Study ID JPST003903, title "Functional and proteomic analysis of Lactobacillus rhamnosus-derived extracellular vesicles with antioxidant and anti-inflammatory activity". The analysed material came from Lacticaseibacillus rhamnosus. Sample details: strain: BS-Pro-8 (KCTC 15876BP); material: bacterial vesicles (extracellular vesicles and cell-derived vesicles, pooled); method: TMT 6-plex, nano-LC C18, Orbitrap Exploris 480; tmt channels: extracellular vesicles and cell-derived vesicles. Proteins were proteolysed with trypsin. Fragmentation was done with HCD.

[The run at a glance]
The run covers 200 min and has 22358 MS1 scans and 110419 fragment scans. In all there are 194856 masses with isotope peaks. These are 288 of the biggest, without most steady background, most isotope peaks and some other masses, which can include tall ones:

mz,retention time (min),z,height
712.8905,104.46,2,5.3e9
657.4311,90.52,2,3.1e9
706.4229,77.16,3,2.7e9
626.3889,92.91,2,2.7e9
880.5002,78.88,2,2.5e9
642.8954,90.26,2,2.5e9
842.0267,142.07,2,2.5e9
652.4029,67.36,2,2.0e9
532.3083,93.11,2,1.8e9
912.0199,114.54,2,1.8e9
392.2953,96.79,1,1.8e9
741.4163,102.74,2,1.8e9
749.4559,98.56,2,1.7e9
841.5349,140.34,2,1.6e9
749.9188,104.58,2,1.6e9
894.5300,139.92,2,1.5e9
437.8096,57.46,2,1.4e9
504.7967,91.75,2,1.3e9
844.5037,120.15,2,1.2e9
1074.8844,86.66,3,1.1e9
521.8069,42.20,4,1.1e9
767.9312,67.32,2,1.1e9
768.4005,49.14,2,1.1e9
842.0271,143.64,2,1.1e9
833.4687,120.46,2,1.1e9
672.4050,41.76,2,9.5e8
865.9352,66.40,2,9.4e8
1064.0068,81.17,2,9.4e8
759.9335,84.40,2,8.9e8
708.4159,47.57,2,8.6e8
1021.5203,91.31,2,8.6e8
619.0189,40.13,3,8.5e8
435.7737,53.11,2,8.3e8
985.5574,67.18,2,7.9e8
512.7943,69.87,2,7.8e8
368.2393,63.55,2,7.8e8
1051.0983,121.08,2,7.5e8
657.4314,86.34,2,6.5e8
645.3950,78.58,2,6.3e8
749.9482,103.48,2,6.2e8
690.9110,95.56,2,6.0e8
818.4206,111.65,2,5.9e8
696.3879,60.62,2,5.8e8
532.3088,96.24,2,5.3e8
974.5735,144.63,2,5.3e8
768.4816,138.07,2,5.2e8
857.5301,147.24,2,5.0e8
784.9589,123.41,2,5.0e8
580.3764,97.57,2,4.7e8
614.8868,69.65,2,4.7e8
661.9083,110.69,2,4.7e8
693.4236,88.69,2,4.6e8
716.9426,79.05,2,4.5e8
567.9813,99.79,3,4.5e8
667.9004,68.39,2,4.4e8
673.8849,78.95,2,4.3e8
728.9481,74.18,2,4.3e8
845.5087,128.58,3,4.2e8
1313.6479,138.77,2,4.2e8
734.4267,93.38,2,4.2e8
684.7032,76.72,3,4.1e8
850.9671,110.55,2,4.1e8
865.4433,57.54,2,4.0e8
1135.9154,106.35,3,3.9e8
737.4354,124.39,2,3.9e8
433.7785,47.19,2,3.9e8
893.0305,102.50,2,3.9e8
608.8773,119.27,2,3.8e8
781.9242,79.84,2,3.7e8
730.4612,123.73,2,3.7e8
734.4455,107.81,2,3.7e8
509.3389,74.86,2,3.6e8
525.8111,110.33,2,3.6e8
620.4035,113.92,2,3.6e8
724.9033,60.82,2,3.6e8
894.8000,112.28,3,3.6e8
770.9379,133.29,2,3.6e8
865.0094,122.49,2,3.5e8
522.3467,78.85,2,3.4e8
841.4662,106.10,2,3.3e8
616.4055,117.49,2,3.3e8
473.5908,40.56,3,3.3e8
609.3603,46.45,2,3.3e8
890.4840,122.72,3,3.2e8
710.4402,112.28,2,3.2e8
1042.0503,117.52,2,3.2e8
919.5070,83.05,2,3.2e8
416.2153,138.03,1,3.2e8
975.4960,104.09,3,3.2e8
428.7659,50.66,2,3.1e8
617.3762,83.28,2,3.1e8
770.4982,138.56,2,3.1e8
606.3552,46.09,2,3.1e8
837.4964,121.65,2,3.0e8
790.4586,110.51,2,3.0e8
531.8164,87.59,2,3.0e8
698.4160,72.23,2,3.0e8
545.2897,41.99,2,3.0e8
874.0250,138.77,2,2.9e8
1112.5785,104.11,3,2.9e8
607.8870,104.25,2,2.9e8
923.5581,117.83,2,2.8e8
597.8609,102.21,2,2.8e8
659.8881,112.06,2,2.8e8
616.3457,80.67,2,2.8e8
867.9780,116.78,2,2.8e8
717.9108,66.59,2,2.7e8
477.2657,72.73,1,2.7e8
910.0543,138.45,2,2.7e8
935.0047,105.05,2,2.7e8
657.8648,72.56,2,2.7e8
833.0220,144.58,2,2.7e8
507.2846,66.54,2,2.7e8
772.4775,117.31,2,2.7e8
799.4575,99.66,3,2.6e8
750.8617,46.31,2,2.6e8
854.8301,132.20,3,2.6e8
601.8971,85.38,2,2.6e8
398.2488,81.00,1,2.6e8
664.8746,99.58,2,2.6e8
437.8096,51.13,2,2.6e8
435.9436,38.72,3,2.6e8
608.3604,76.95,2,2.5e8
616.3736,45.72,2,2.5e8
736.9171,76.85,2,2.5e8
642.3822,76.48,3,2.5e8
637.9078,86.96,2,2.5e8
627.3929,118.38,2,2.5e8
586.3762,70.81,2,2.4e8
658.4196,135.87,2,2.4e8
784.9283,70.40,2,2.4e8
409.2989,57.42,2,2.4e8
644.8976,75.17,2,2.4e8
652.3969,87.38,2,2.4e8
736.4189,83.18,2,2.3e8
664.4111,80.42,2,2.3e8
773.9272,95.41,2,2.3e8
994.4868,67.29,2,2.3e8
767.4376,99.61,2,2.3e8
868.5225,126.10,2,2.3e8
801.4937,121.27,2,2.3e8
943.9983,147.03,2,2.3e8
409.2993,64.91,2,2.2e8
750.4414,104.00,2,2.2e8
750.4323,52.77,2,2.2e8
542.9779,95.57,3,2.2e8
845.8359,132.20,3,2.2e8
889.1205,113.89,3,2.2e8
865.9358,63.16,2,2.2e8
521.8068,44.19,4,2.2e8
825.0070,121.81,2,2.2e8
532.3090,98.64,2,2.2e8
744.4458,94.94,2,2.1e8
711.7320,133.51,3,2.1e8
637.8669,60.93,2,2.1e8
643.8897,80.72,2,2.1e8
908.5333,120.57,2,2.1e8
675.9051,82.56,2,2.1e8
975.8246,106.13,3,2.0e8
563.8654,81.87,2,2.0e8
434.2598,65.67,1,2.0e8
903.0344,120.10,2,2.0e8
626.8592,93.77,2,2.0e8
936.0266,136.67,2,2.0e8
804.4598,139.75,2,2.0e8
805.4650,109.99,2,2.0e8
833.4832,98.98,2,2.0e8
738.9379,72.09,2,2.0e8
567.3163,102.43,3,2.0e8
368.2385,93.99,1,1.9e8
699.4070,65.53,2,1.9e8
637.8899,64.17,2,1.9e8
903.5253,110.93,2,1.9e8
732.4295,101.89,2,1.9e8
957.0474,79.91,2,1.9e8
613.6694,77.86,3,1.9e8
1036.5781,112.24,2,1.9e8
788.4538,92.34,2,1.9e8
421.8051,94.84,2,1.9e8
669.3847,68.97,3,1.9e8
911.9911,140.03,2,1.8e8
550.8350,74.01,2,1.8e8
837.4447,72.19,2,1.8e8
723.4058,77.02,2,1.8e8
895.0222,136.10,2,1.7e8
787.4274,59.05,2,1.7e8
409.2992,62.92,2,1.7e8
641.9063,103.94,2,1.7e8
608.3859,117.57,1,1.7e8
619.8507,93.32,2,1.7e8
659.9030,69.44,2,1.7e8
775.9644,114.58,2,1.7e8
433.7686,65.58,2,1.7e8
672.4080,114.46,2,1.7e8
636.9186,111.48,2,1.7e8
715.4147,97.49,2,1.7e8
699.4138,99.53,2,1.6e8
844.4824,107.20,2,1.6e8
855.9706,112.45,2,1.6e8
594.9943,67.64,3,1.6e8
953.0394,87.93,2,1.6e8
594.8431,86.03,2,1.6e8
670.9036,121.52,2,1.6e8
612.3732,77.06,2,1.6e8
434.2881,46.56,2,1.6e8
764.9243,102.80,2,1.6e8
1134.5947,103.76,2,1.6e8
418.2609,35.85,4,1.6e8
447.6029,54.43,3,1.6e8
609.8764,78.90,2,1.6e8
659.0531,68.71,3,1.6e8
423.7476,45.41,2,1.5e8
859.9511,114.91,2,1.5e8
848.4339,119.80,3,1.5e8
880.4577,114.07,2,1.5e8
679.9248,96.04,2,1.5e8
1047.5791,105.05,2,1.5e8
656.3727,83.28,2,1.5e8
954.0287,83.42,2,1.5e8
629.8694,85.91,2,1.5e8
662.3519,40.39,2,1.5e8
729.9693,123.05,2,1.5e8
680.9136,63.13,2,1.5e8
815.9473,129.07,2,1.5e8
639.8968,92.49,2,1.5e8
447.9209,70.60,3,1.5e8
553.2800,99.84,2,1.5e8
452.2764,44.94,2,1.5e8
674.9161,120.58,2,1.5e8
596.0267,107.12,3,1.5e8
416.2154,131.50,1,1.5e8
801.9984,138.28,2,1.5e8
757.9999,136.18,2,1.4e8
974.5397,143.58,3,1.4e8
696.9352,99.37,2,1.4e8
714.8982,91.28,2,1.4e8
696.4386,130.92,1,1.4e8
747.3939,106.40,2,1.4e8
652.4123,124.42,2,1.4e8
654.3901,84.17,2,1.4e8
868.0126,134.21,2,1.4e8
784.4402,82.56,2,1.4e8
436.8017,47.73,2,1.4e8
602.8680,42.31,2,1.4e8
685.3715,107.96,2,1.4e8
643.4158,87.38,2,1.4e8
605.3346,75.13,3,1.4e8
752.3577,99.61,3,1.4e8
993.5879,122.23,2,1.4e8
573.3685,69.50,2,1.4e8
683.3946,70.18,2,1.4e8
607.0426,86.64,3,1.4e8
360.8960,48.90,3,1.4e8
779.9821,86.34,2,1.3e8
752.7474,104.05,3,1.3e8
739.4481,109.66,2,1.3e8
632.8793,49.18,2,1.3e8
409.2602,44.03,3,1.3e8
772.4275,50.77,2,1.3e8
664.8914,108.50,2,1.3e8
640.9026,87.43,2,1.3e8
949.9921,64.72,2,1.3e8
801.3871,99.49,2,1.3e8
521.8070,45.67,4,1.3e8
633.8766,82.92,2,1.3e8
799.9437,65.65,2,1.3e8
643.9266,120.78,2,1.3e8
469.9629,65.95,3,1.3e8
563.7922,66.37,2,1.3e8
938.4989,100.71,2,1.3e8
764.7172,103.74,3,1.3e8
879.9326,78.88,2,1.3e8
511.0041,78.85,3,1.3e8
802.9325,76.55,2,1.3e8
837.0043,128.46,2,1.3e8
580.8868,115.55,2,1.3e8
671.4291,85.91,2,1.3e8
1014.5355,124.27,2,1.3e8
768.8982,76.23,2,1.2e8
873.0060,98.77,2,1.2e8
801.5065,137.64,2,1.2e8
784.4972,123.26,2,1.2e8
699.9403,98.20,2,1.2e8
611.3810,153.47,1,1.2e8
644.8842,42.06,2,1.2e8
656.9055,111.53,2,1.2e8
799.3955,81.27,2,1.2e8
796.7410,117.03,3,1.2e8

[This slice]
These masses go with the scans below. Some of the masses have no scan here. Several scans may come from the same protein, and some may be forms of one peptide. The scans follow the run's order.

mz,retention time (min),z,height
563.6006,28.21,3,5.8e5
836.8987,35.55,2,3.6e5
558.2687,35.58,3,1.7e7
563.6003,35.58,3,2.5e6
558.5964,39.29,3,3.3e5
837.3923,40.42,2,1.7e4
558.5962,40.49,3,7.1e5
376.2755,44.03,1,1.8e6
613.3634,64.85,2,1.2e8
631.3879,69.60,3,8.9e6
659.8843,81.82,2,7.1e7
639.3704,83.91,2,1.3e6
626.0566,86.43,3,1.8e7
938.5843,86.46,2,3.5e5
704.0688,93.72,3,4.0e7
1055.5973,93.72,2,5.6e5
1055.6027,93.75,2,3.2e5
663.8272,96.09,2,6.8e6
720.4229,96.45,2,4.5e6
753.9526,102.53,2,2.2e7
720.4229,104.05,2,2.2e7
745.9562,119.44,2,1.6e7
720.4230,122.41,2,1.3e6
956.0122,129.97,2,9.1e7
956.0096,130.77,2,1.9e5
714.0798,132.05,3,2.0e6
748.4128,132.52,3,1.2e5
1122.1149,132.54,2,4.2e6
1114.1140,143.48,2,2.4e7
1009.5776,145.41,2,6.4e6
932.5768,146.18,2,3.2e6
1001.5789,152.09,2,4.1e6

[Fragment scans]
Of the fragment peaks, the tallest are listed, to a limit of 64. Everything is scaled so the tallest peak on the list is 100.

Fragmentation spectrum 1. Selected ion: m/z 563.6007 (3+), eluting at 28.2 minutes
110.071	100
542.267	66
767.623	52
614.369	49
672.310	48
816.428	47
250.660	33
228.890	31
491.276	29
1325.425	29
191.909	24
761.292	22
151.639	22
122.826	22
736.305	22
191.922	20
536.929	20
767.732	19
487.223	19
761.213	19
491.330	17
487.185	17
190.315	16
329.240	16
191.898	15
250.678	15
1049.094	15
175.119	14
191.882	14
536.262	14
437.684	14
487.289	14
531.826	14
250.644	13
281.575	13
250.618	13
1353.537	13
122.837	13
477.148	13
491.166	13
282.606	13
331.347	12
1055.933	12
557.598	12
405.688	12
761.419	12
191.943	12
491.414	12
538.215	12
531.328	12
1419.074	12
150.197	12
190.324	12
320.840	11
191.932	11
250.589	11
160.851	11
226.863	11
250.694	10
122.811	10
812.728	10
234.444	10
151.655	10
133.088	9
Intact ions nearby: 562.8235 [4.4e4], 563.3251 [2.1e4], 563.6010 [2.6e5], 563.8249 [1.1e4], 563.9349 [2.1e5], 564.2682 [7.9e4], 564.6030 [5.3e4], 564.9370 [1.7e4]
Possible peptides:
* [+229.1629]-VIGDSDHGNNM[+15.9949]ER, probability 0.90
Ions assigned: 110.071 -> imm H, 175.119 -> y1, 329.240 -> b1, 538.215 -> y9++, 542.267 -> p-CH4SO+++, 557.598 -> p-H2O+++, 614.369 -> b4, 672.310 -> y6-CH4SO, 736.305 -> y6, 816.428 -> b6

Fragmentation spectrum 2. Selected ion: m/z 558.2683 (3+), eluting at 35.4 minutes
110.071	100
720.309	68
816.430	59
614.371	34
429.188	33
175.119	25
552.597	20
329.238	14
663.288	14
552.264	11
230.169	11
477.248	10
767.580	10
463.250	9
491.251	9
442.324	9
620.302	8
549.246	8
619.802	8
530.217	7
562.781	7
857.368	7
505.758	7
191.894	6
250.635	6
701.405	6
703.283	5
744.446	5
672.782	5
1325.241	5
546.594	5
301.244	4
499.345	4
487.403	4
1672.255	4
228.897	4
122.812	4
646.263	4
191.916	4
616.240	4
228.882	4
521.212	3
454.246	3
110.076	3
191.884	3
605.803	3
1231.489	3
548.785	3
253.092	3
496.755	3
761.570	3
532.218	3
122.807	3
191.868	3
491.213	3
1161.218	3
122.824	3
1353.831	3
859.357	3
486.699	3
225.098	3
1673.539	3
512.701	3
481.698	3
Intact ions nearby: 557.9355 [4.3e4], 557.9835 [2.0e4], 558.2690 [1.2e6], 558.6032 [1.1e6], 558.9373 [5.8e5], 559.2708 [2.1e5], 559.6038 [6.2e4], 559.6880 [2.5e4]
Compared with scan 1, this peptide measures about 16.00 Da lighter. The peaks in common include scan 1's b1, b4, b6 and y1. Moved by the same mass, divided by the ion's charge: that scan's y6 to 720.309, y9++ to 530.217.
Possible peptides:
* [+229.1629]-VIGDSDHGNNMER, probability 0.99
Ions assigned: 110.071 -> imm H, 175.119 -> y1, 225.098 -> int(DH-CO), 230.169 -> cleaved tag, 253.092 -> int(DH), 301.244 -> a1, 329.238 -> b1, 429.188 -> y7++, 442.324 -> b2, 477.248 -> b7++, 486.699 -> y8++, 496.755 -> b8-H2O++, 499.345 -> b3, 505.758 -> b8++, 521.212 -> y9-H2O++, 530.217 -> y9++, 532.218 -> y4-NH3, 549.246 -> y4, 552.264 -> p-H2O+++, 552.597 -> p-NH3+++, 562.781 -> b9++, 614.371 -> b4, 616.240 -> y11++, 619.802 -> b10++, 620.302 -> b10++ 13C, 646.263 -> y5-NH3, 663.288 -> y5, 672.782 -> y12++, 701.405 -> b5, 703.283 -> y6-NH3, 720.309 -> y6, 816.430 -> b6, 857.368 -> y7

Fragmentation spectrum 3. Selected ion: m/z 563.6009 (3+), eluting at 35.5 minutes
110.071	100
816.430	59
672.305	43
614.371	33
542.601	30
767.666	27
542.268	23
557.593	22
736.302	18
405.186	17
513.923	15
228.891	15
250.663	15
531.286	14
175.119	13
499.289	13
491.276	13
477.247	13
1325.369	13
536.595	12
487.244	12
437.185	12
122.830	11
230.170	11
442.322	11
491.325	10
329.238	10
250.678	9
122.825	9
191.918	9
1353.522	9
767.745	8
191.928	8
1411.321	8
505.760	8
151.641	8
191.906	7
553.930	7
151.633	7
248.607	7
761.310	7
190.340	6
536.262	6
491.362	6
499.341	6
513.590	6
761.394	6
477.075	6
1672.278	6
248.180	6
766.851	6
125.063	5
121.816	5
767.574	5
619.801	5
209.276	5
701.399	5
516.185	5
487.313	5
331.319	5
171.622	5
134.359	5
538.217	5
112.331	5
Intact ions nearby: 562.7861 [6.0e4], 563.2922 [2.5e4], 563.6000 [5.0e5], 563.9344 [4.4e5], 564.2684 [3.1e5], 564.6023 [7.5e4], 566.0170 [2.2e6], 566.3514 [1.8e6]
Same precursor as scan 1, but 7 min later. The peaks in common include scan 1's b1, b4, b6, y1, y6 and y9++.
Possible peptides:
* [+229.1629]-VIGDSDHGNNM[+15.9949]ER, probability 0.99
Ions assigned: 110.071 -> imm H, 175.119 -> y1, 230.170 -> cleaved tag, 329.238 -> b1, 405.186 -> y7-CH4SO++, 437.185 -> y7++, 442.322 -> b2, 477.247 -> b7++, 499.341 -> b3, 505.760 -> b8++, 538.217 -> y9++, 542.268 -> p-CH4SO+++, 542.601 -> p-CH4SO+++ 13C, 557.593 -> p-H2O+++, 614.371 -> b4, 619.801 -> b10++, 672.305 -> y6-CH4SO, 701.399 -> b5, 736.302 -> y6, 816.430 -> b6

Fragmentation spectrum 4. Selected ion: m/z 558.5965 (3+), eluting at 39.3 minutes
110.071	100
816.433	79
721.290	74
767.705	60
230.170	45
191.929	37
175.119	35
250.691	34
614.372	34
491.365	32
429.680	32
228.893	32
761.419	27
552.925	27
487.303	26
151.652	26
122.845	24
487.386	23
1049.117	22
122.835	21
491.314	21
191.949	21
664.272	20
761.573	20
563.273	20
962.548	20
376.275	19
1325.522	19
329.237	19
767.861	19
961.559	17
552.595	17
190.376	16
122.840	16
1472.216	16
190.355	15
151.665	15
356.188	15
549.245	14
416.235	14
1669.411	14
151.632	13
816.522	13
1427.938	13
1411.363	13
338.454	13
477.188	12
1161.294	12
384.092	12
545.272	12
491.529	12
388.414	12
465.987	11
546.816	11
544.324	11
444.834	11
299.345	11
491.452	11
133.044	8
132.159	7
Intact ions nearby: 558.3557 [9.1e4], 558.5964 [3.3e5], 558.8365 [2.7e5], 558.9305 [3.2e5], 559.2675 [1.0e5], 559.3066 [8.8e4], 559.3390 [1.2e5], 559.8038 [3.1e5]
Against scan 2, this peptide measures about 0.98 Da heavier. The peaks in common include that scan's b1, b4, b6, y1 and y4. Moved by the same mass, divided by the ion's charge: scan 2's b9++ to 563.273, y5 to 664.272, y6 to 721.290, y7++ to 429.680.
Possible peptides:
* [+229.1629]-VIGDSDHGN[+0.9840]NMER, probability 0.99
Ions assigned: 110.071 -> imm H, 175.119 -> y1, 230.170 -> cleaved tag, 329.237 -> b1, 429.680 -> y7++, 549.245 -> y4, 552.595 -> p-H2O+++, 552.925 -> p-NH3+++, 563.273 -> b9++, 614.372 -> b4, 664.272 -> y5, 721.290 -> y6, 816.433 -> b6

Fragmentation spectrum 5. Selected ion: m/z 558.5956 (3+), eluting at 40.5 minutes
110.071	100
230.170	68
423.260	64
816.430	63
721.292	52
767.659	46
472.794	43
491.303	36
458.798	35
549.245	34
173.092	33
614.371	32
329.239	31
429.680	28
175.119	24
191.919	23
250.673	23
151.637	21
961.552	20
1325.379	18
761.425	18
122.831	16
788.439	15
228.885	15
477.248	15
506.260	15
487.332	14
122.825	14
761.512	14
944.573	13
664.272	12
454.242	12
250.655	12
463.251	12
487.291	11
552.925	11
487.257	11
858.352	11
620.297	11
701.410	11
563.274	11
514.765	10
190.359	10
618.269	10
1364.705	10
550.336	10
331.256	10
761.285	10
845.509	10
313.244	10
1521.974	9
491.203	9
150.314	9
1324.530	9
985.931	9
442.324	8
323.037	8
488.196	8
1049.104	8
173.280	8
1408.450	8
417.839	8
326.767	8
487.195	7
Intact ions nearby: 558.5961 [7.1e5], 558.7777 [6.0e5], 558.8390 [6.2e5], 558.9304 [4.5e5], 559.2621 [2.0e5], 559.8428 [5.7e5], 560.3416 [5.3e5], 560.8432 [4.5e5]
Same precursor as scan 4. Recurring here: that scan's b4, b6, b9++, y1, y4, y5, y6 and y7++.
Possible peptides:
* [+229.1629]-VIGDSDHGN[+0.9840]NMER, probability 0.99
Ions assigned: 110.071 -> imm H, 175.119 -> y1, 230.170 -> cleaved tag, 329.239 -> b1, 429.680 -> y7++, 442.324 -> b2, 477.248 -> b7++, 487.195 -> y8++, 549.245 -> y4, 552.925 -> p-NH3+++, 563.274 -> b9++, 614.371 -> b4, 620.297 -> b10++, 664.272 -> y5, 701.410 -> b5, 721.292 -> y6, 788.439 -> a6, 816.430 -> b6, 858.352 -> y7

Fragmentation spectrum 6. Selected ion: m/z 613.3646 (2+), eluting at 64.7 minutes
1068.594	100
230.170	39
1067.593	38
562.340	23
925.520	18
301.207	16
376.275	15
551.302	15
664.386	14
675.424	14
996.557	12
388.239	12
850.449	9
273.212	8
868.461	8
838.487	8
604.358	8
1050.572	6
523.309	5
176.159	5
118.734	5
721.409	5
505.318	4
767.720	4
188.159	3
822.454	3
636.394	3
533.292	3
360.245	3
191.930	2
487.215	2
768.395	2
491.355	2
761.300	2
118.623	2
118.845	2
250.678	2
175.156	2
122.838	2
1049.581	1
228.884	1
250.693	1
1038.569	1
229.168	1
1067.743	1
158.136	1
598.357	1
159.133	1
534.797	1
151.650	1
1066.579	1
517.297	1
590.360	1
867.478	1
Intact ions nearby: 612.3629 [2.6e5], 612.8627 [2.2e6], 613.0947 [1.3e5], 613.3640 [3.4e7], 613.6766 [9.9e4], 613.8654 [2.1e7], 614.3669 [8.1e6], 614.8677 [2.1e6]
Possible peptides:
* [+229.1629]-ASYLGEK[+229.1629], probability 0.99
Ions assigned: 230.170 -> cleaved tag, 273.212 -> a1, 301.207 -> b1, 360.245 -> a2, 376.275 -> y1, 388.239 -> b2, 505.318 -> y2, 523.309 -> a3, 533.292 -> b3-H2O, 551.302 -> b3, 562.340 -> y3, 604.358 -> p-H2O++, 636.394 -> a4, 664.386 -> b4, 675.424 -> y4, 721.409 -> b5, 822.454 -> a6, 838.487 -> y5, 850.449 -> b6, 925.520 -> y6

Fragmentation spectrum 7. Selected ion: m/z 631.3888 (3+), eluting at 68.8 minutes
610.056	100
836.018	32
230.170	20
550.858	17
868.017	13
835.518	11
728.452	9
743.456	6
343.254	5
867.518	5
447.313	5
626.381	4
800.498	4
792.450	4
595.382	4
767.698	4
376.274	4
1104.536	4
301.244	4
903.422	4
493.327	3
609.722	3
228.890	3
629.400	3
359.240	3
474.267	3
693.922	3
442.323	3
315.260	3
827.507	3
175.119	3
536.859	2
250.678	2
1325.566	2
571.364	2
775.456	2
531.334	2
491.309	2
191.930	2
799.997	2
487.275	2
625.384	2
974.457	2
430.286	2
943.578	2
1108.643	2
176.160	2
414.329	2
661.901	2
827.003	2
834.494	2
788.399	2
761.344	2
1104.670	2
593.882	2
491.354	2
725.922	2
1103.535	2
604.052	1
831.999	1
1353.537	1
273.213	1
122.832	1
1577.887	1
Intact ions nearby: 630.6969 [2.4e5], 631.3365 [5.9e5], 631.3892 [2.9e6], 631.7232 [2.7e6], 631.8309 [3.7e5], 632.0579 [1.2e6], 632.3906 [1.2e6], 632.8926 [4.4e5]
Possible peptides:
* [+229.1629]-LVEATK[+229.1629]PM[+15.9949]TAK[+229.1629], probability 0.99
Ions assigned: 230.170 -> cleaved tag, 315.260 -> a1, 343.254 -> b1, 376.274 -> y1, 414.329 -> a2, 430.286 -> y2-NH3, 442.323 -> b2, 447.313 -> y2, 531.334 -> y3-NH3, 550.858 -> b6++, 571.364 -> b3, 610.056 -> p-CH4SO+++, 625.384 -> p-H2O+++, 693.922 -> y9-CH4SO++, 725.922 -> y9++, 728.452 -> y5-CH4SO, 743.456 -> b5, 775.456 -> y10++, 792.450 -> y5

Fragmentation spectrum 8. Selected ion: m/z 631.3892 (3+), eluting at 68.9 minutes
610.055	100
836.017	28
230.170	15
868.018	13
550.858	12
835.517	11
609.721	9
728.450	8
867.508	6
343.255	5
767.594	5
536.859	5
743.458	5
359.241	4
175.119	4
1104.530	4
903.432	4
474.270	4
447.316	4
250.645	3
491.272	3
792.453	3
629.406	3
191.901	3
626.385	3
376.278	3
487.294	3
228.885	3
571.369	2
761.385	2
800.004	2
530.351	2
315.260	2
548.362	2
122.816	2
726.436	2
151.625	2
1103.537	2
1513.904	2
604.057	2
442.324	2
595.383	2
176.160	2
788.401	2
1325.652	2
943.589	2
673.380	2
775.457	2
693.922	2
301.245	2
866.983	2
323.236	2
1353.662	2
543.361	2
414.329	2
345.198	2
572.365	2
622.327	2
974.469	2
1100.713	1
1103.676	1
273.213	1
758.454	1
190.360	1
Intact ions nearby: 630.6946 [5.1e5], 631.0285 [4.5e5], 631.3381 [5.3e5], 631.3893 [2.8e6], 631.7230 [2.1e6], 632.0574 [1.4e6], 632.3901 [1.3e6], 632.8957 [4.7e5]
The same precursor as scan 7 and at about the same time. Recurring here: that scan's b2, b3, b5, b6++, y1, y2, y5 and y10++.
Possible peptides:
* [+229.1629]-LVEATK[+229.1629]PM[+15.9949]TAK[+229.1629], probability 0.90
Ions assigned: 230.170 -> cleaved tag, 315.260 -> a1, 343.255 -> b1, 376.278 -> y1, 414.329 -> a2, 442.324 -> b2, 447.316 -> y2, 530.351 -> y3-H2O, 548.362 -> y3, 550.858 -> b6++, 571.369 -> b3, 610.055 -> p-CH4SO+++, 728.450 -> y5-CH4SO, 743.458 -> b5, 775.457 -> y10++, 792.453 -> y5, 1100.713 -> b6

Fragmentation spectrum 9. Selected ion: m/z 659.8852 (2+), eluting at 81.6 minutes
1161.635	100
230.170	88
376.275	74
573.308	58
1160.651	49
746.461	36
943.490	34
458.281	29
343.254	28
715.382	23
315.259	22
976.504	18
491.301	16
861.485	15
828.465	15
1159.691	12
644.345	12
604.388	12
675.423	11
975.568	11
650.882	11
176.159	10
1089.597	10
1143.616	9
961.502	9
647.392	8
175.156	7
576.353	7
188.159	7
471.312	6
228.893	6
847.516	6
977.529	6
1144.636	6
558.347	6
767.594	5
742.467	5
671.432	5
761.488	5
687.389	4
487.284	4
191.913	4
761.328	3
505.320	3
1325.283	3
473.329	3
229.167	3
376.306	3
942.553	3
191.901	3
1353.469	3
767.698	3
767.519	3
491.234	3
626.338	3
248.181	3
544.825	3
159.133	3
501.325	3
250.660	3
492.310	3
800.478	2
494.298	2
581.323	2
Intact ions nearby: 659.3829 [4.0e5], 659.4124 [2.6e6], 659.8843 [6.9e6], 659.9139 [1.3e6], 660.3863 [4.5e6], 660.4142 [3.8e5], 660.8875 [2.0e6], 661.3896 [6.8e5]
Possible peptides:
* [+229.1629]-LDDAAIDK[+229.1629], probability 0.99
Ions assigned: 230.170 -> cleaved tag, 315.259 -> a1, 343.254 -> b1, 376.275 -> y1, 458.281 -> b2, 491.301 -> y2, 573.308 -> b3, 604.388 -> y3, 626.338 -> b4-H2O, 644.345 -> b4, 650.882 -> p-H2O++, 675.423 -> y4, 687.389 -> a5, 715.382 -> b5, 746.461 -> y5, 828.465 -> b6, 861.485 -> y6, 943.490 -> b7
Probably co-isolated: [+229.1629]-IQSLAAEK[+229.1629] (2+), giving 471.312 -> b2, 505.320 -> y2, 558.347 -> b3, 576.353 -> y3, 647.392 -> y4, 671.432 -> b4, 742.467 -> b5, 975.568 -> y7

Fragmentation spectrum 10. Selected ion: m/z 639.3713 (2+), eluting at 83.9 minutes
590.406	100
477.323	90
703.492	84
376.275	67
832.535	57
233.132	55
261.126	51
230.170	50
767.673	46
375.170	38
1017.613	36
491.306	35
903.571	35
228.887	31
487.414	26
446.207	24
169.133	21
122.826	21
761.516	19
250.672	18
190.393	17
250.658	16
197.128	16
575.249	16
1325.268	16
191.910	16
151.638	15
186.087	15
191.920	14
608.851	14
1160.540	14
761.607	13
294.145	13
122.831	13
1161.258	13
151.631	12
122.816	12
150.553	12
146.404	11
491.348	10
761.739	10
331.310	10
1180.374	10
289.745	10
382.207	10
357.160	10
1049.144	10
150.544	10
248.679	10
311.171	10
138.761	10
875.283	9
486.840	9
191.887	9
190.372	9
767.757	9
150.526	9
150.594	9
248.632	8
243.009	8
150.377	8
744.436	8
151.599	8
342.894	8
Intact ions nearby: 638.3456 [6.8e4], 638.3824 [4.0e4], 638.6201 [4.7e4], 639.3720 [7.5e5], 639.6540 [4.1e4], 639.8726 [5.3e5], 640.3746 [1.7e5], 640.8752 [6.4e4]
Possible peptides:
* M[+15.9949]LNAEILTK[+229.1629], probability 0.99
Ions assigned: 186.087 -> int(NA), 197.128 -> b2-CH4SO, 230.170 -> cleaved tag, 233.132 -> a2, 261.126 -> b2, 311.171 -> b3-CH4SO, 357.160 -> b3-H2O, 375.170 -> b3, 376.275 -> y1, 382.207 -> b4-CH4SO, 446.207 -> b4, 477.323 -> y2, 575.249 -> b5, 590.406 -> y3, 703.492 -> y4, 832.535 -> y5, 903.571 -> y6, 1017.613 -> y7

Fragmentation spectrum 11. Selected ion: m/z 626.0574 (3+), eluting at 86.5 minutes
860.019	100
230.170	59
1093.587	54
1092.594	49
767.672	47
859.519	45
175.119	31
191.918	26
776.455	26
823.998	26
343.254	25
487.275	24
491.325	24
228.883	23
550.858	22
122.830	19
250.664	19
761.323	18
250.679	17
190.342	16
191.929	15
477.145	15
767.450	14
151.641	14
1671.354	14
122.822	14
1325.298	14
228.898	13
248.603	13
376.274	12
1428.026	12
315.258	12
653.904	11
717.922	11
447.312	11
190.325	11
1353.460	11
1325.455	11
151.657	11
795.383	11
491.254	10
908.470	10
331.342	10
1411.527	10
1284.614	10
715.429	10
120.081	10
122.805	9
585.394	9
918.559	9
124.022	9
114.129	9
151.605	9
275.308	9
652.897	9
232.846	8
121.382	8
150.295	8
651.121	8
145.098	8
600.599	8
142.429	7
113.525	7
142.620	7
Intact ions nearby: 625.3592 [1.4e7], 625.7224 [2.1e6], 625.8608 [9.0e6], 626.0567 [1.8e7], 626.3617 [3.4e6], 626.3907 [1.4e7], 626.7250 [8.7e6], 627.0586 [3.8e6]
Against scan 7, this peptide measures about 15.99 Da lighter. The peaks in common include scan 7's b1, b6++, y1 and y2. Shifted by that mass, divided by the ion's charge: scan 7's y5 to 776.455, y9++ to 717.922, y10++ to 767.450.
Possible peptides:
* [+229.1629]-LVEATK[+229.1629]PMTAK[+229.1629], probability 0.90
Ions assigned: 230.170 -> cleaved tag, 315.258 -> a1, 343.254 -> b1, 376.274 -> y1, 447.312 -> y2, 550.858 -> b6++, 715.429 -> b9++, 717.922 -> y9++, 767.450 -> y10++, 776.455 -> y5

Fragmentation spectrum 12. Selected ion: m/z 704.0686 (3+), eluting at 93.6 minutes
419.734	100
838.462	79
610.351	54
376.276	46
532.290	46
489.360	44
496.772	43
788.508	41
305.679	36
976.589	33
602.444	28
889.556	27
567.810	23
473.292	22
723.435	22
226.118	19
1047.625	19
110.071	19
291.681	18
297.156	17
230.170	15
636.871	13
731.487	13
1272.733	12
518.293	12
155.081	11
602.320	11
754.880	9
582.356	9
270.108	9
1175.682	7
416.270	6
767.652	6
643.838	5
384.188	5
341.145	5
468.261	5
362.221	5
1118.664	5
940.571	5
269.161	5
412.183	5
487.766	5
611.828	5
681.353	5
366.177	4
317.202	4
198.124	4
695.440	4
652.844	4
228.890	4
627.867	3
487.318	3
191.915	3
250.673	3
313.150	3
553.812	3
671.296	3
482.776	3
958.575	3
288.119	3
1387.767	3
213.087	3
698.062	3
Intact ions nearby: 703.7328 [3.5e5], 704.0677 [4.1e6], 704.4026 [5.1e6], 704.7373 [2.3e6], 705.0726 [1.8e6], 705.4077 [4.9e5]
Possible peptides:
* [+229.1629]-SVGHIDPGAASTGELLK[+229.1629], probability 0.99
Ions assigned: 110.071 -> imm H, 155.081 -> int(PG), 213.087 -> int(DP), 226.118 -> int(PGA), 230.170 -> cleaved tag, 270.108 -> int(DPG), 288.119 -> int(TGE), 297.156 -> int(PGAA), 305.679 -> b4++, 317.202 -> b1, 341.145 -> int(DPGA), 362.221 -> b5++, 366.177 -> int(HID), 376.276 -> y1, 384.188 -> int(PGAAS), 416.270 -> b2, 419.734 -> b6++, 468.261 -> b7++, 473.292 -> b3, 487.766 -> b8-H2O++, 489.360 -> y2, 496.772 -> b8++, 532.290 -> b9++, 567.810 -> b10++, 582.356 -> a4, 602.320 -> b11-H2O++, 602.444 -> y3, 610.351 -> b4, 627.867 -> y11-H2O++, 636.871 -> y11++, 652.844 -> b12-H2O++, 681.353 -> b13-H2O++, 695.440 -> a5, 698.062 -> p-H2O+++, 723.435 -> b5, 731.487 -> y4, 754.880 -> b14++, 788.508 -> y5, 838.462 -> b6, 889.556 -> y6, 958.575 -> y7-H2O, 976.589 -> y7, 1047.625 -> y8, 1118.664 -> y9, 1175.682 -> y10, 1272.733 -> y11, 1387.767 -> y12

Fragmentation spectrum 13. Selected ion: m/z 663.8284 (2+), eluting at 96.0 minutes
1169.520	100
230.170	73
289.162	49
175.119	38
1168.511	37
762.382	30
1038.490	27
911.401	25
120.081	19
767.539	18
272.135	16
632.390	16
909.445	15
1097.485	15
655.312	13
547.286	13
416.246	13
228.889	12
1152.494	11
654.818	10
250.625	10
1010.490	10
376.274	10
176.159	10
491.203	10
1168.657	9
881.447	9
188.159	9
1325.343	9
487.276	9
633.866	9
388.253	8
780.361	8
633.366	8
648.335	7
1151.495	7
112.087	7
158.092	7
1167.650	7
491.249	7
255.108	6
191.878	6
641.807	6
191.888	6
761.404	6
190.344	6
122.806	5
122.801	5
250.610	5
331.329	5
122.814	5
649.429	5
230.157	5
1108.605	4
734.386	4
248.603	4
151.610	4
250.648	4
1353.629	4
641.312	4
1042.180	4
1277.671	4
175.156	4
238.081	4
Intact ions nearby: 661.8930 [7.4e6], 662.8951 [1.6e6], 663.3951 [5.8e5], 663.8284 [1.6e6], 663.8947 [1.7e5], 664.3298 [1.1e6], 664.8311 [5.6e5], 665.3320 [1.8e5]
Possible peptides:
* [+229.1629]-WMTNFENR, probability 0.99
Ions assigned: 112.087 -> imm R-NH3, 120.081 -> imm F, 158.092 -> y1-NH3, 175.119 -> y1, 230.170 -> cleaved tag, 272.135 -> y2-NH3, 289.162 -> y2, 388.253 -> a1, 416.246 -> b1, 547.286 -> b2, 648.335 -> b3, 654.818 -> p-H2O++, 655.312 -> p-NH3++, 734.386 -> a4, 762.382 -> b4, 780.361 -> y6, 881.447 -> a5, 909.445 -> b5, 911.401 -> y7, 1010.490 -> a6, 1038.490 -> b6

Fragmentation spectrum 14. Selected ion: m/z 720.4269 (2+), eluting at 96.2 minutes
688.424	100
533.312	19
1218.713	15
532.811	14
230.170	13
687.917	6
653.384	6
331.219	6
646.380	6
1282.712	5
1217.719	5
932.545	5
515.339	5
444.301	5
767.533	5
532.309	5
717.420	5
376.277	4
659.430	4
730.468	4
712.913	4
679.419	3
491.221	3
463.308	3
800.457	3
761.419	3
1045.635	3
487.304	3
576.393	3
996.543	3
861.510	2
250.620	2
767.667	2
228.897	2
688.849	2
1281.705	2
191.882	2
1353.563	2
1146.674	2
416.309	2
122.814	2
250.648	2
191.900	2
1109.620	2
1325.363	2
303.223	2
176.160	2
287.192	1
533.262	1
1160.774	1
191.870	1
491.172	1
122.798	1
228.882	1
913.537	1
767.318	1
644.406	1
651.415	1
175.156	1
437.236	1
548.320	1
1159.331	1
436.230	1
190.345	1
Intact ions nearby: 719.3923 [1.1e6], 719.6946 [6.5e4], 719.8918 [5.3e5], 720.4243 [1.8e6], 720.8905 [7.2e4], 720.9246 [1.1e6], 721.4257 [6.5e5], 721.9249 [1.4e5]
Possible peptides:
* [+229.1629]-TIAMAM[+15.9949]LSK[+229.1629], probability 0.90
Ions assigned: 230.170 -> cleaved tag, 303.223 -> a1, 331.219 -> b1, 376.277 -> y1, 416.309 -> a2, 444.301 -> b2, 463.308 -> y2, 515.339 -> b3, 576.393 -> y3, 646.380 -> b4, 659.430 -> y4-CH4SO, 688.424 -> p-CH4SO++, 717.420 -> b5, 730.468 -> y5-CH4SO, 800.457 -> b6-CH4SO, 861.510 -> y6-CH4SO, 913.537 -> b7-CH4SO, 932.545 -> y7-CH4SO, 996.543 -> y7, 1045.635 -> y8-CH4SO, 1109.620 -> y8

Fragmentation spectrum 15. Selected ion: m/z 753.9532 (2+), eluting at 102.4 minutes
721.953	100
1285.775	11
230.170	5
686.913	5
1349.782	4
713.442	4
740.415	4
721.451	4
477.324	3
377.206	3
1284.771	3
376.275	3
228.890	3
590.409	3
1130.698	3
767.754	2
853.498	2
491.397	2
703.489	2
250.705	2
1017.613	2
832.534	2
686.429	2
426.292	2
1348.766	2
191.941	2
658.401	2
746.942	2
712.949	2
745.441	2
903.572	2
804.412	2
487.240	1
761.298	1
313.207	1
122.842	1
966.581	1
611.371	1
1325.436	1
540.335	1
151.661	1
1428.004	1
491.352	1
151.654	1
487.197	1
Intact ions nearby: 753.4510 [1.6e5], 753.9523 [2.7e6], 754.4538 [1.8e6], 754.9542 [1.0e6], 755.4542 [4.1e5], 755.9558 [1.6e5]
Compared with scan 10, the neutral mass is about 229.16 Da heavier. Shared peaks include that scan's y1, y2, y3, y4, y5, y6 and y7. Shifted by that mass: scan 10's b5 to 804.412.
Possible peptides:
* [+229.1629]-M[+15.9949]LNAEILTK[+229.1629], probability 0.90
Ions assigned: 230.170 -> cleaved tag, 376.275 -> y1, 377.206 -> b1, 426.292 -> b2-CH4SO, 477.324 -> y2, 540.335 -> b3-CH4SO, 590.409 -> y3, 611.371 -> b4-CH4SO, 703.489 -> y4, 721.953 -> p-CH4SO++, 740.415 -> b5-CH4SO, 745.441 -> p-NH3++, 804.412 -> b5, 832.534 -> y5, 853.498 -> b6-CH4SO, 903.572 -> y6, 966.581 -> b7-CH4SO, 1017.613 -> y7, 1130.698 -> y8

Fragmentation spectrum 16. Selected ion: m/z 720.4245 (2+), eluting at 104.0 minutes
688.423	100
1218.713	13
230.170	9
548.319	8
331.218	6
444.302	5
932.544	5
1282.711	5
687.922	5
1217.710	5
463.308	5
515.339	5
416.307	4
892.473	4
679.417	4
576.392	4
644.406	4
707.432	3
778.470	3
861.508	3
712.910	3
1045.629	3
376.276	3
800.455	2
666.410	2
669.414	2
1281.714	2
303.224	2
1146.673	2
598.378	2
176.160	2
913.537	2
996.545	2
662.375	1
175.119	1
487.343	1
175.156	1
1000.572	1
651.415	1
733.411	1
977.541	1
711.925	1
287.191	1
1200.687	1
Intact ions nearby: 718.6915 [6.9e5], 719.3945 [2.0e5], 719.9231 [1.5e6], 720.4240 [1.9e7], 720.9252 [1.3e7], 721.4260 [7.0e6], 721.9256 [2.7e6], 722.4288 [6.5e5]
Same precursor as scan 14, but 8 min later. A modification may sit on another residue here, which would move the fragments between the two sites. Shared peaks include scan 14's b1, b2, b3, y1, y2, y3 and y7.
Possible peptides:
* [+229.1629]-TIAM[+15.9949]AMLSK[+229.1629], probability 0.99
Ions assigned: 230.170 -> cleaved tag, 303.224 -> a1, 331.218 -> b1, 376.276 -> y1, 416.307 -> a2, 444.302 -> b2, 463.308 -> y2, 487.343 -> a3, 515.339 -> b3, 576.392 -> y3, 598.378 -> b4-CH4SO, 662.375 -> b4, 669.414 -> b5-CH4SO, 688.423 -> p-CH4SO++, 707.432 -> y4, 733.411 -> b5, 778.470 -> y5, 800.455 -> b6-CH4SO, 861.508 -> y6-CH4SO, 913.537 -> b7-CH4SO, 932.544 -> y7-CH4SO, 977.541 -> b7, 996.545 -> y7, 1000.572 -> b8-CH4SO, 1045.629 -> y8-CH4SO

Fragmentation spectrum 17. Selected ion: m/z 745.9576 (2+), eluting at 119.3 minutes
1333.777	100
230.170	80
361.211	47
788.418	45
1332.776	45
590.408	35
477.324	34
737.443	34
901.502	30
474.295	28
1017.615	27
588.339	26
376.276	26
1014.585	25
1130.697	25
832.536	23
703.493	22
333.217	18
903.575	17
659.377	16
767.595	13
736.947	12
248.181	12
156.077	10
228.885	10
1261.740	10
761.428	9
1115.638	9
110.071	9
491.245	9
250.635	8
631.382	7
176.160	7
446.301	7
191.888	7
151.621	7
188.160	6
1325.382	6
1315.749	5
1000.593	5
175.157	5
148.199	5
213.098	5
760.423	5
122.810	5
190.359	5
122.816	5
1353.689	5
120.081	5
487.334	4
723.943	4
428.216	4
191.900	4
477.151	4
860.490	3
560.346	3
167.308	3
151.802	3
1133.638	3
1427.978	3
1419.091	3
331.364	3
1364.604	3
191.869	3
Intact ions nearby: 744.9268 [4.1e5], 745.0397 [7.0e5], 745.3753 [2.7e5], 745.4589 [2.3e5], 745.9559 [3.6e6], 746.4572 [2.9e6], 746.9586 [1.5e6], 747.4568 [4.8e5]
Compared with scan 15, this peptide measures about 15.99 Da lighter. The peaks in common include scan 15's y1, y2, y3, y4, y5, y6, y7 and y8. Moved by the same mass: that scan's b1 to 361.211, b5 to 788.418.
Possible peptides:
* [+229.1629]-MLNAEILTK[+229.1629], probability 0.99
Ions assigned: 230.170 -> cleaved tag, 333.217 -> a1, 361.211 -> b1, 376.276 -> y1, 428.216 -> int(LNAE), 446.301 -> a2, 474.295 -> b2, 477.324 -> y2, 560.346 -> a3, 588.339 -> b3, 590.408 -> y3, 631.382 -> a4, 659.377 -> b4, 703.493 -> y4, 736.947 -> p-H2O++, 737.443 -> p-NH3++, 760.423 -> a5, 788.418 -> b5, 832.536 -> y5, 901.502 -> b6, 903.575 -> y6, 1000.593 -> y7-NH3, 1014.585 -> b7, 1017.615 -> y7, 1115.638 -> b8, 1130.697 -> y8

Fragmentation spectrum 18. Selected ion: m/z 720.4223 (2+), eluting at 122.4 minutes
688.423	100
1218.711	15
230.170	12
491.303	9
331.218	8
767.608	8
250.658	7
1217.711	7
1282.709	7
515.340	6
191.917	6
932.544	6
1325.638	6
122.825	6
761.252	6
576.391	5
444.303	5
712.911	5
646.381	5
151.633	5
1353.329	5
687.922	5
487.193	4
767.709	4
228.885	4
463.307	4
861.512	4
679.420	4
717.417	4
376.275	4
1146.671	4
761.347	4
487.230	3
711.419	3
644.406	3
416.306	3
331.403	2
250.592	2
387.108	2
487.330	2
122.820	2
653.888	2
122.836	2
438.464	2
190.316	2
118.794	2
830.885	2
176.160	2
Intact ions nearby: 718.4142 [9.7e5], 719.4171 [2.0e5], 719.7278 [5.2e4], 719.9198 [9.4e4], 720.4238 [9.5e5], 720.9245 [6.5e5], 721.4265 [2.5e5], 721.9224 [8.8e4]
The same precursor as scan 16, but 18 min later. A modification may sit on another residue here, which would move the fragments between the two sites. Shared peaks include scan 16's b1, b2, b3, y1, y2 and y3.
Possible peptides:
* [+229.1629]-TIAMAM[+15.9949]LSK[+229.1629], probability 0.90
Ions assigned: 230.170 -> cleaved tag, 331.218 -> b1, 376.275 -> y1, 416.306 -> a2, 444.303 -> b2, 463.307 -> y2, 515.340 -> b3, 576.391 -> y3, 646.381 -> b4, 688.423 -> p-CH4SO++, 711.419 -> p-H2O++, 717.417 -> b5, 861.512 -> y6-CH4SO, 932.544 -> y7-CH4SO

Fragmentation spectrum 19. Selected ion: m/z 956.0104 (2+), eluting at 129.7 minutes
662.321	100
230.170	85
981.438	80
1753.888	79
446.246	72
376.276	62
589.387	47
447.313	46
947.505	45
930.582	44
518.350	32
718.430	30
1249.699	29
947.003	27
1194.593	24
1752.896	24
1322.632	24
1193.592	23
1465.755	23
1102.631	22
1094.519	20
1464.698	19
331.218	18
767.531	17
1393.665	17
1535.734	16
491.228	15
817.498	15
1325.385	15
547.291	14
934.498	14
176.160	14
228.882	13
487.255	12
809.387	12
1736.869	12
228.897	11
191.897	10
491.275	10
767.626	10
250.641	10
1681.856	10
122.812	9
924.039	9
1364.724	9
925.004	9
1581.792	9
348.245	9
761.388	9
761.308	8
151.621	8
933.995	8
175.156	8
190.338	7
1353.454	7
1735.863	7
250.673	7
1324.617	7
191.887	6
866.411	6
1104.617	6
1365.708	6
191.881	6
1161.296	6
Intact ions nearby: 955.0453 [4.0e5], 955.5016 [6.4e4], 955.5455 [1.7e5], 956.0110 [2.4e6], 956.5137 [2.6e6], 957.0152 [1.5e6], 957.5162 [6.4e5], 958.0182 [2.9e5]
Possible peptides:
* [+229.1629]-TDTDFGDLVEAAAK[+229.1629], probability 0.99
Ions assigned: 230.170 -> cleaved tag, 331.218 -> b1, 376.276 -> y1, 446.246 -> b2, 447.313 -> y2, 518.350 -> y3, 547.291 -> b3, 589.387 -> y4, 662.321 -> b4, 718.430 -> y5, 809.387 -> b5, 817.498 -> y6, 866.411 -> b6, 930.582 -> y7, 947.003 -> p-H2O++, 947.505 -> p-NH3++, 981.438 -> b7, 1094.519 -> b8, 1102.631 -> y9, 1193.592 -> b9, 1194.593 -> b9 13C, 1249.699 -> y10, 1322.632 -> b10, 1364.724 -> y11, 1393.665 -> b11, 1464.698 -> b12, 1535.734 -> b13

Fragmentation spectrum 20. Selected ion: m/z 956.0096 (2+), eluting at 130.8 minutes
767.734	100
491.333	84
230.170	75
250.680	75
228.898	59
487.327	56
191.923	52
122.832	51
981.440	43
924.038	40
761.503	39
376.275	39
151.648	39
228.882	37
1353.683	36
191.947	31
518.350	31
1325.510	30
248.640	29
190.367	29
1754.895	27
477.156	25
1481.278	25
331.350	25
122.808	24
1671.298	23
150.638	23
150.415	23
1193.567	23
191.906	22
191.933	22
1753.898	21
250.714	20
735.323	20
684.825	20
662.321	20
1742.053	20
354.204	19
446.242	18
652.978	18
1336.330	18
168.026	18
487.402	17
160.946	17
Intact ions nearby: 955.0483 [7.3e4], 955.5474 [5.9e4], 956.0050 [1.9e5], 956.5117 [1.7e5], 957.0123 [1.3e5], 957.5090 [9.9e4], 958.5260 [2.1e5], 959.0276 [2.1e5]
The same precursor as scan 19. The peaks in common include scan 19's b2, b4, b7, b9, y1 and y3.
Possible peptides:
* [+229.1629]-TDTDFGDLVEAAAK[+229.1629], probability 0.90
Ions assigned: 230.170 -> cleaved tag, 376.275 -> y1, 446.242 -> b2, 518.350 -> y3, 662.321 -> b4, 981.440 -> b7, 1193.567 -> b9

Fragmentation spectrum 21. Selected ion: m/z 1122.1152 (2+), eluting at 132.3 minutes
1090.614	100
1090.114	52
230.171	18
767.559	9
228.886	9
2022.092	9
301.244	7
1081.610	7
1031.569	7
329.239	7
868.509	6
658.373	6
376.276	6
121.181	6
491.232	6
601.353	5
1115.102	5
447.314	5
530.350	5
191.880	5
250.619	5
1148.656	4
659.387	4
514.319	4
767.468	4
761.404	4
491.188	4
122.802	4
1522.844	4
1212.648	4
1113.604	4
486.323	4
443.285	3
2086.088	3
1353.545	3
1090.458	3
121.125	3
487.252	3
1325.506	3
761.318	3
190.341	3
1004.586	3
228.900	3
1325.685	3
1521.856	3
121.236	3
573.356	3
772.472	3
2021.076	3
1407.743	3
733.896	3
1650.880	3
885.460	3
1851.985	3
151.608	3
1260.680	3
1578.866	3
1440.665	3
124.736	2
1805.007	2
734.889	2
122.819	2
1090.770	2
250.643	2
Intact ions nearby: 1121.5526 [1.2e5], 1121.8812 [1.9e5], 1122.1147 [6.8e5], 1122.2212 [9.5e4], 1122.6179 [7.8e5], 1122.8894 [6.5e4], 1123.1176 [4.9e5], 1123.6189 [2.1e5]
Possible peptides:
* [+229.1629]-VGGASGPLYGTAFLEM[+15.9949]AK[+229.1629], probability 0.99
Ions assigned: 230.171 -> cleaved tag, 301.244 -> a1, 329.239 -> b1, 376.276 -> y1, 443.285 -> b3, 447.314 -> y2, 486.323 -> a4, 514.319 -> b4, 530.350 -> y3-CH4SO, 573.356 -> a5, 601.353 -> b5, 658.373 -> b6, 772.472 -> y5-CH4SO, 868.509 -> b8, 1031.569 -> b9, 1090.114 -> p-CH4SO++, 1090.614 -> p-CH4SO++ 13C, 1113.604 -> p-NH3++, 1148.656 -> y9-CH4SO, 1212.648 -> y9, 1260.680 -> b12, 1407.743 -> b13, 1521.856 -> y12-CH4SO, 1578.866 -> y13-CH4SO

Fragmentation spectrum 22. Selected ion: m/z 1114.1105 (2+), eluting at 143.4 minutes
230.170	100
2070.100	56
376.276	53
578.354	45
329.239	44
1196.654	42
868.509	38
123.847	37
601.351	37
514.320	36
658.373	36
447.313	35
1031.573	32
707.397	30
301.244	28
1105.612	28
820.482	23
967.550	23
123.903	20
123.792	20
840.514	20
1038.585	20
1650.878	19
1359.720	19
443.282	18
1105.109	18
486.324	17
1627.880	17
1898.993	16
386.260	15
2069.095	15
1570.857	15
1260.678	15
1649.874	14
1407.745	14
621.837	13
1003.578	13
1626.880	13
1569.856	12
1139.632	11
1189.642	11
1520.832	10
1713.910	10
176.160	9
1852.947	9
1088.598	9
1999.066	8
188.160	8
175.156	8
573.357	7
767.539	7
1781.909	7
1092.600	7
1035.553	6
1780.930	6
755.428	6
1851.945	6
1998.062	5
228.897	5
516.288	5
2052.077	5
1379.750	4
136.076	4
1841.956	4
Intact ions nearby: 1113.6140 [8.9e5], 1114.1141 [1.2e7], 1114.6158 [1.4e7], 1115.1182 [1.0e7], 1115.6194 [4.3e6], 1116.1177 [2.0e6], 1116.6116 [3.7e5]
Relative to scan 21, the neutral mass is about 16.01 Da lighter. The peaks in common include that scan's b5, b6, b8, b9, b12, b13, y1 and y2. Shifted by that mass: scan 21's y9 to 1196.654.
Possible peptides:
* [+229.1629]-VGGASGPLYGTAFLEMAK[+229.1629], probability 0.99
Ions assigned: 136.076 -> imm Y, 230.170 -> cleaved tag, 301.244 -> a1, 329.239 -> b1, 376.276 -> y1, 386.260 -> b2, 443.282 -> b3, 447.313 -> y2, 486.324 -> a4, 514.320 -> b4, 573.357 -> a5, 578.354 -> y3, 601.351 -> b5, 658.373 -> b6, 707.397 -> y4, 755.428 -> b7, 820.482 -> y5, 840.514 -> a8, 868.509 -> b8, 967.550 -> y6, 1003.578 -> a9, 1031.573 -> b9, 1038.585 -> y7, 1088.598 -> b10, 1105.109 -> p-H2O++, 1105.612 -> p-H2O++ 13C, 1139.632 -> y8, 1189.642 -> b11, 1196.654 -> y9, 1260.678 -> b12, 1359.720 -> y10, 1379.750 -> a13, 1407.745 -> b13, 1520.832 -> b14, 1569.856 -> y12, 1570.857 -> y12 13C, 1626.880 -> y13, 1627.880 -> y13 13C, 1649.874 -> b15, 1650.878 -> b15 13C, 1713.910 -> y14, 1780.930 -> b16, 1841.956 -> y16, 1851.945 -> b17, 1852.947 -> b17 13C, 1898.993 -> y17

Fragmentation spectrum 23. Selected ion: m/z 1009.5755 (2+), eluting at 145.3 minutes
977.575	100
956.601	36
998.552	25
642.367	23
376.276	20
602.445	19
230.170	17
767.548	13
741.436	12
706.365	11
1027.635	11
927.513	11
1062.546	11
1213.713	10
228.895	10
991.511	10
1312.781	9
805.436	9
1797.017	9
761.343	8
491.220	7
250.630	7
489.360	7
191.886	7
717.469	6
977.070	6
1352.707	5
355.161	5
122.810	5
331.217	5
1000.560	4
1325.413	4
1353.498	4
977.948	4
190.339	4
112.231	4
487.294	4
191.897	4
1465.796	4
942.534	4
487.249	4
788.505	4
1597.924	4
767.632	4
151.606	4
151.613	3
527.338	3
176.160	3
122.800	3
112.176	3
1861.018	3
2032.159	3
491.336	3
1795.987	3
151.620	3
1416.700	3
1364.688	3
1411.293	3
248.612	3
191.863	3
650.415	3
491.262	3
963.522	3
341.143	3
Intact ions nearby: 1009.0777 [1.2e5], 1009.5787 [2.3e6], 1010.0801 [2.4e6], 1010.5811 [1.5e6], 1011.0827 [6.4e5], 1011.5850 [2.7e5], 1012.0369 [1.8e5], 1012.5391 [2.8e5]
Possible peptides:
* [+229.1629]-TM[+15.9949]LDVWAPAADLIK[+229.1629], probability 0.99
Ions assigned: 230.170 -> cleaved tag, 331.217 -> b1, 355.161 -> int(PAAD), 376.276 -> y1, 489.360 -> y2, 527.338 -> b3-CH4SO, 602.445 -> y3, 642.367 -> b4-CH4SO, 706.365 -> b4, 717.469 -> y4, 741.436 -> b5-CH4SO, 788.505 -> y5, 805.436 -> b5, 927.513 -> b6-CH4SO, 956.601 -> y7, 963.522 -> a6, 977.575 -> p-CH4SO++, 991.511 -> b6, 998.552 -> b7-CH4SO, 1000.560 -> p-H2O++, 1027.635 -> y8, 1062.546 -> b7, 1213.713 -> y9, 1312.781 -> y10, 1352.707 -> b11-CH4SO, 1416.700 -> b11, 1465.796 -> b12-CH4SO

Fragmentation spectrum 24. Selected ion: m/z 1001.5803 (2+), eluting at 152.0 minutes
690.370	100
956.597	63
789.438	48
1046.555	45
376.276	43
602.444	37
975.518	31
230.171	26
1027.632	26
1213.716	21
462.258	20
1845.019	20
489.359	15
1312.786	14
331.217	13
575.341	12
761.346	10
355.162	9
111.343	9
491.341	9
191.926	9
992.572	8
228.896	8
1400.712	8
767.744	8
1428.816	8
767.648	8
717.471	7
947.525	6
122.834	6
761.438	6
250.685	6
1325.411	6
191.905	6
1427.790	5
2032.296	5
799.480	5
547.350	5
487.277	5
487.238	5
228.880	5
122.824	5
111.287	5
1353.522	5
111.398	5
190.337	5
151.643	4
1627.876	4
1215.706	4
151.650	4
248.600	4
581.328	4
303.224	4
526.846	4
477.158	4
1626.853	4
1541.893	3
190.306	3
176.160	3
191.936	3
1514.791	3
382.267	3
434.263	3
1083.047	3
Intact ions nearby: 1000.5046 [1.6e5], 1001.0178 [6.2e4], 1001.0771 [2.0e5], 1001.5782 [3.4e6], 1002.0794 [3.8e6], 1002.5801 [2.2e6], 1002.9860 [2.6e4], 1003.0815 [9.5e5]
Compared with scan 23, the neutral mass is about 15.99 Da lighter. Shared peaks include that scan's y1, y2, y3, y4, y7, y8, y9 and y10. Shifted by that mass: that scan's b4 to 690.370, b5 to 789.438, b6 to 975.518, b7 to 1046.555, b11 to 1400.712.
Possible peptides:
* [+229.1629]-TMLDVWAPAADLIK[+229.1629], probability 0.99
Ions assigned: 230.171 -> cleaved tag, 303.224 -> a1, 331.217 -> b1, 355.162 -> int(PAAD), 376.276 -> y1, 434.263 -> a2, 462.258 -> b2, 489.359 -> y2, 547.350 -> a3, 575.341 -> b3, 581.328 -> int(PAADLI), 602.444 -> y3, 690.370 -> b4, 717.471 -> y4, 761.438 -> a5, 789.438 -> b5, 947.525 -> a6, 956.597 -> y7, 975.518 -> b6, 992.572 -> p-H2O++, 1027.632 -> y8, 1046.555 -> b7, 1213.716 -> y9, 1312.786 -> y10, 1400.712 -> b11

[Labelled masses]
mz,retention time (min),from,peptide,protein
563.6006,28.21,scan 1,[+229.1629]-VIGDSDHGNNM[+15.9949]ER,dhaL
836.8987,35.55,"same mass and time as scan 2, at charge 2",[+229.1629]-VIGDSDHGNNMER,dhaL
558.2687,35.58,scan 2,[+229.1629]-VIGDSDHGNNMER,dhaL
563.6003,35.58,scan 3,[+229.1629]-VIGDSDHGNNM[+15.9949]ER,dhaL
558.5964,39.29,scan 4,[+229.1629]-VIGDSDHGN[+0.9840]NMER,dhaL
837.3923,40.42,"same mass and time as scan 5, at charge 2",[+229.1629]-VIGDSDHGN[+0.9840]NMER,dhaL
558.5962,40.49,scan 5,[+229.1629]-VIGDSDHGN[+0.9840]NMER,dhaL
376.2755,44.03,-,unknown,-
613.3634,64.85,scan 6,[+229.1629]-ASYLGEK[+229.1629],dhaL
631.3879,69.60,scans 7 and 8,[+229.1629]-LVEATK[+229.1629]PM[+15.9949]TAK[+229.1629],dhaL
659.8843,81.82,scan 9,[+229.1629]-LDDAAIDK[+229.1629],dhaL
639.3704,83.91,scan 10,M[+15.9949]LNAEILTK[+229.1629],dhaL
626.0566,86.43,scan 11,[+229.1629]-LVEATK[+229.1629]PMTAK[+229.1629],dhaL
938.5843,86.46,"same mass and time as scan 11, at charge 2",[+229.1629]-LVEATK[+229.1629]PMTAK[+229.1629],dhaL
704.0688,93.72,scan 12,[+229.1629]-SVGHIDPGAASTGELLK[+229.1629],dhaL
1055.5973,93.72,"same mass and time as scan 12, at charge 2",[+229.1629]-SVGHIDPGAASTGELLK[+229.1629],dhaL
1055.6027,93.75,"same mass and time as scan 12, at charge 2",[+229.1629]-SVGHIDPGAASTGELLK[+229.1629],dhaL
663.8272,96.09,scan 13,[+229.1629]-WMTNFENR,dhaL
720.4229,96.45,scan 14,[+229.1629]-TIAMAM[+15.9949]LSK[+229.1629],dhaL
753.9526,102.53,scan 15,[+229.1629]-M[+15.9949]LNAEILTK[+229.1629],dhaL
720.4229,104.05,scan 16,[+229.1629]-TIAM[+15.9949]AMLSK[+229.1629],dhaL
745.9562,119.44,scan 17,[+229.1629]-MLNAEILTK[+229.1629],dhaL
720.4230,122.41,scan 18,[+229.1629]-TIAMAM[+15.9949]LSK[+229.1629],dhaL
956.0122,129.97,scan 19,[+229.1629]-TDTDFGDLVEAAAK[+229.1629],dhaL
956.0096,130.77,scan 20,[+229.1629]-TDTDFGDLVEAAAK[+229.1629],dhaL
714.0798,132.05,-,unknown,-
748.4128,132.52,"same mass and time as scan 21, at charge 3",[+229.1629]-VGGASGPLYGTAFLEM[+15.9949]AK[+229.1629],dhaL
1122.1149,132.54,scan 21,[+229.1629]-VGGASGPLYGTAFLEM[+15.9949]AK[+229.1629],dhaL
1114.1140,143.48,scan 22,[+229.1629]-VGGASGPLYGTAFLEMAK[+229.1629],dhaL
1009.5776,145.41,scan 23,[+229.1629]-TM[+15.9949]LDVWAPAADLIK[+229.1629],dhaL
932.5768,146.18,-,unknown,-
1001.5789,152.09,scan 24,[+229.1629]-TMLDVWAPAADLIK[+229.1629],dhaL

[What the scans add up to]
- Scans 1, 2, 3, 4, 5, 6, 7, 8, 9, 10, 11, 12, 13, 14, 15, 16, 17, 18, 19, 20, 21, 22, 23 and 24: 11 peptides of phosphoenolpyruvate--glycerone phosphotransferase (dhaL, A0A7Y7QHE9). These scans cover residues 1-17, 31-43, 67-93, 97-110, 124-137, 141-159 and 163-186 of its 193 residues.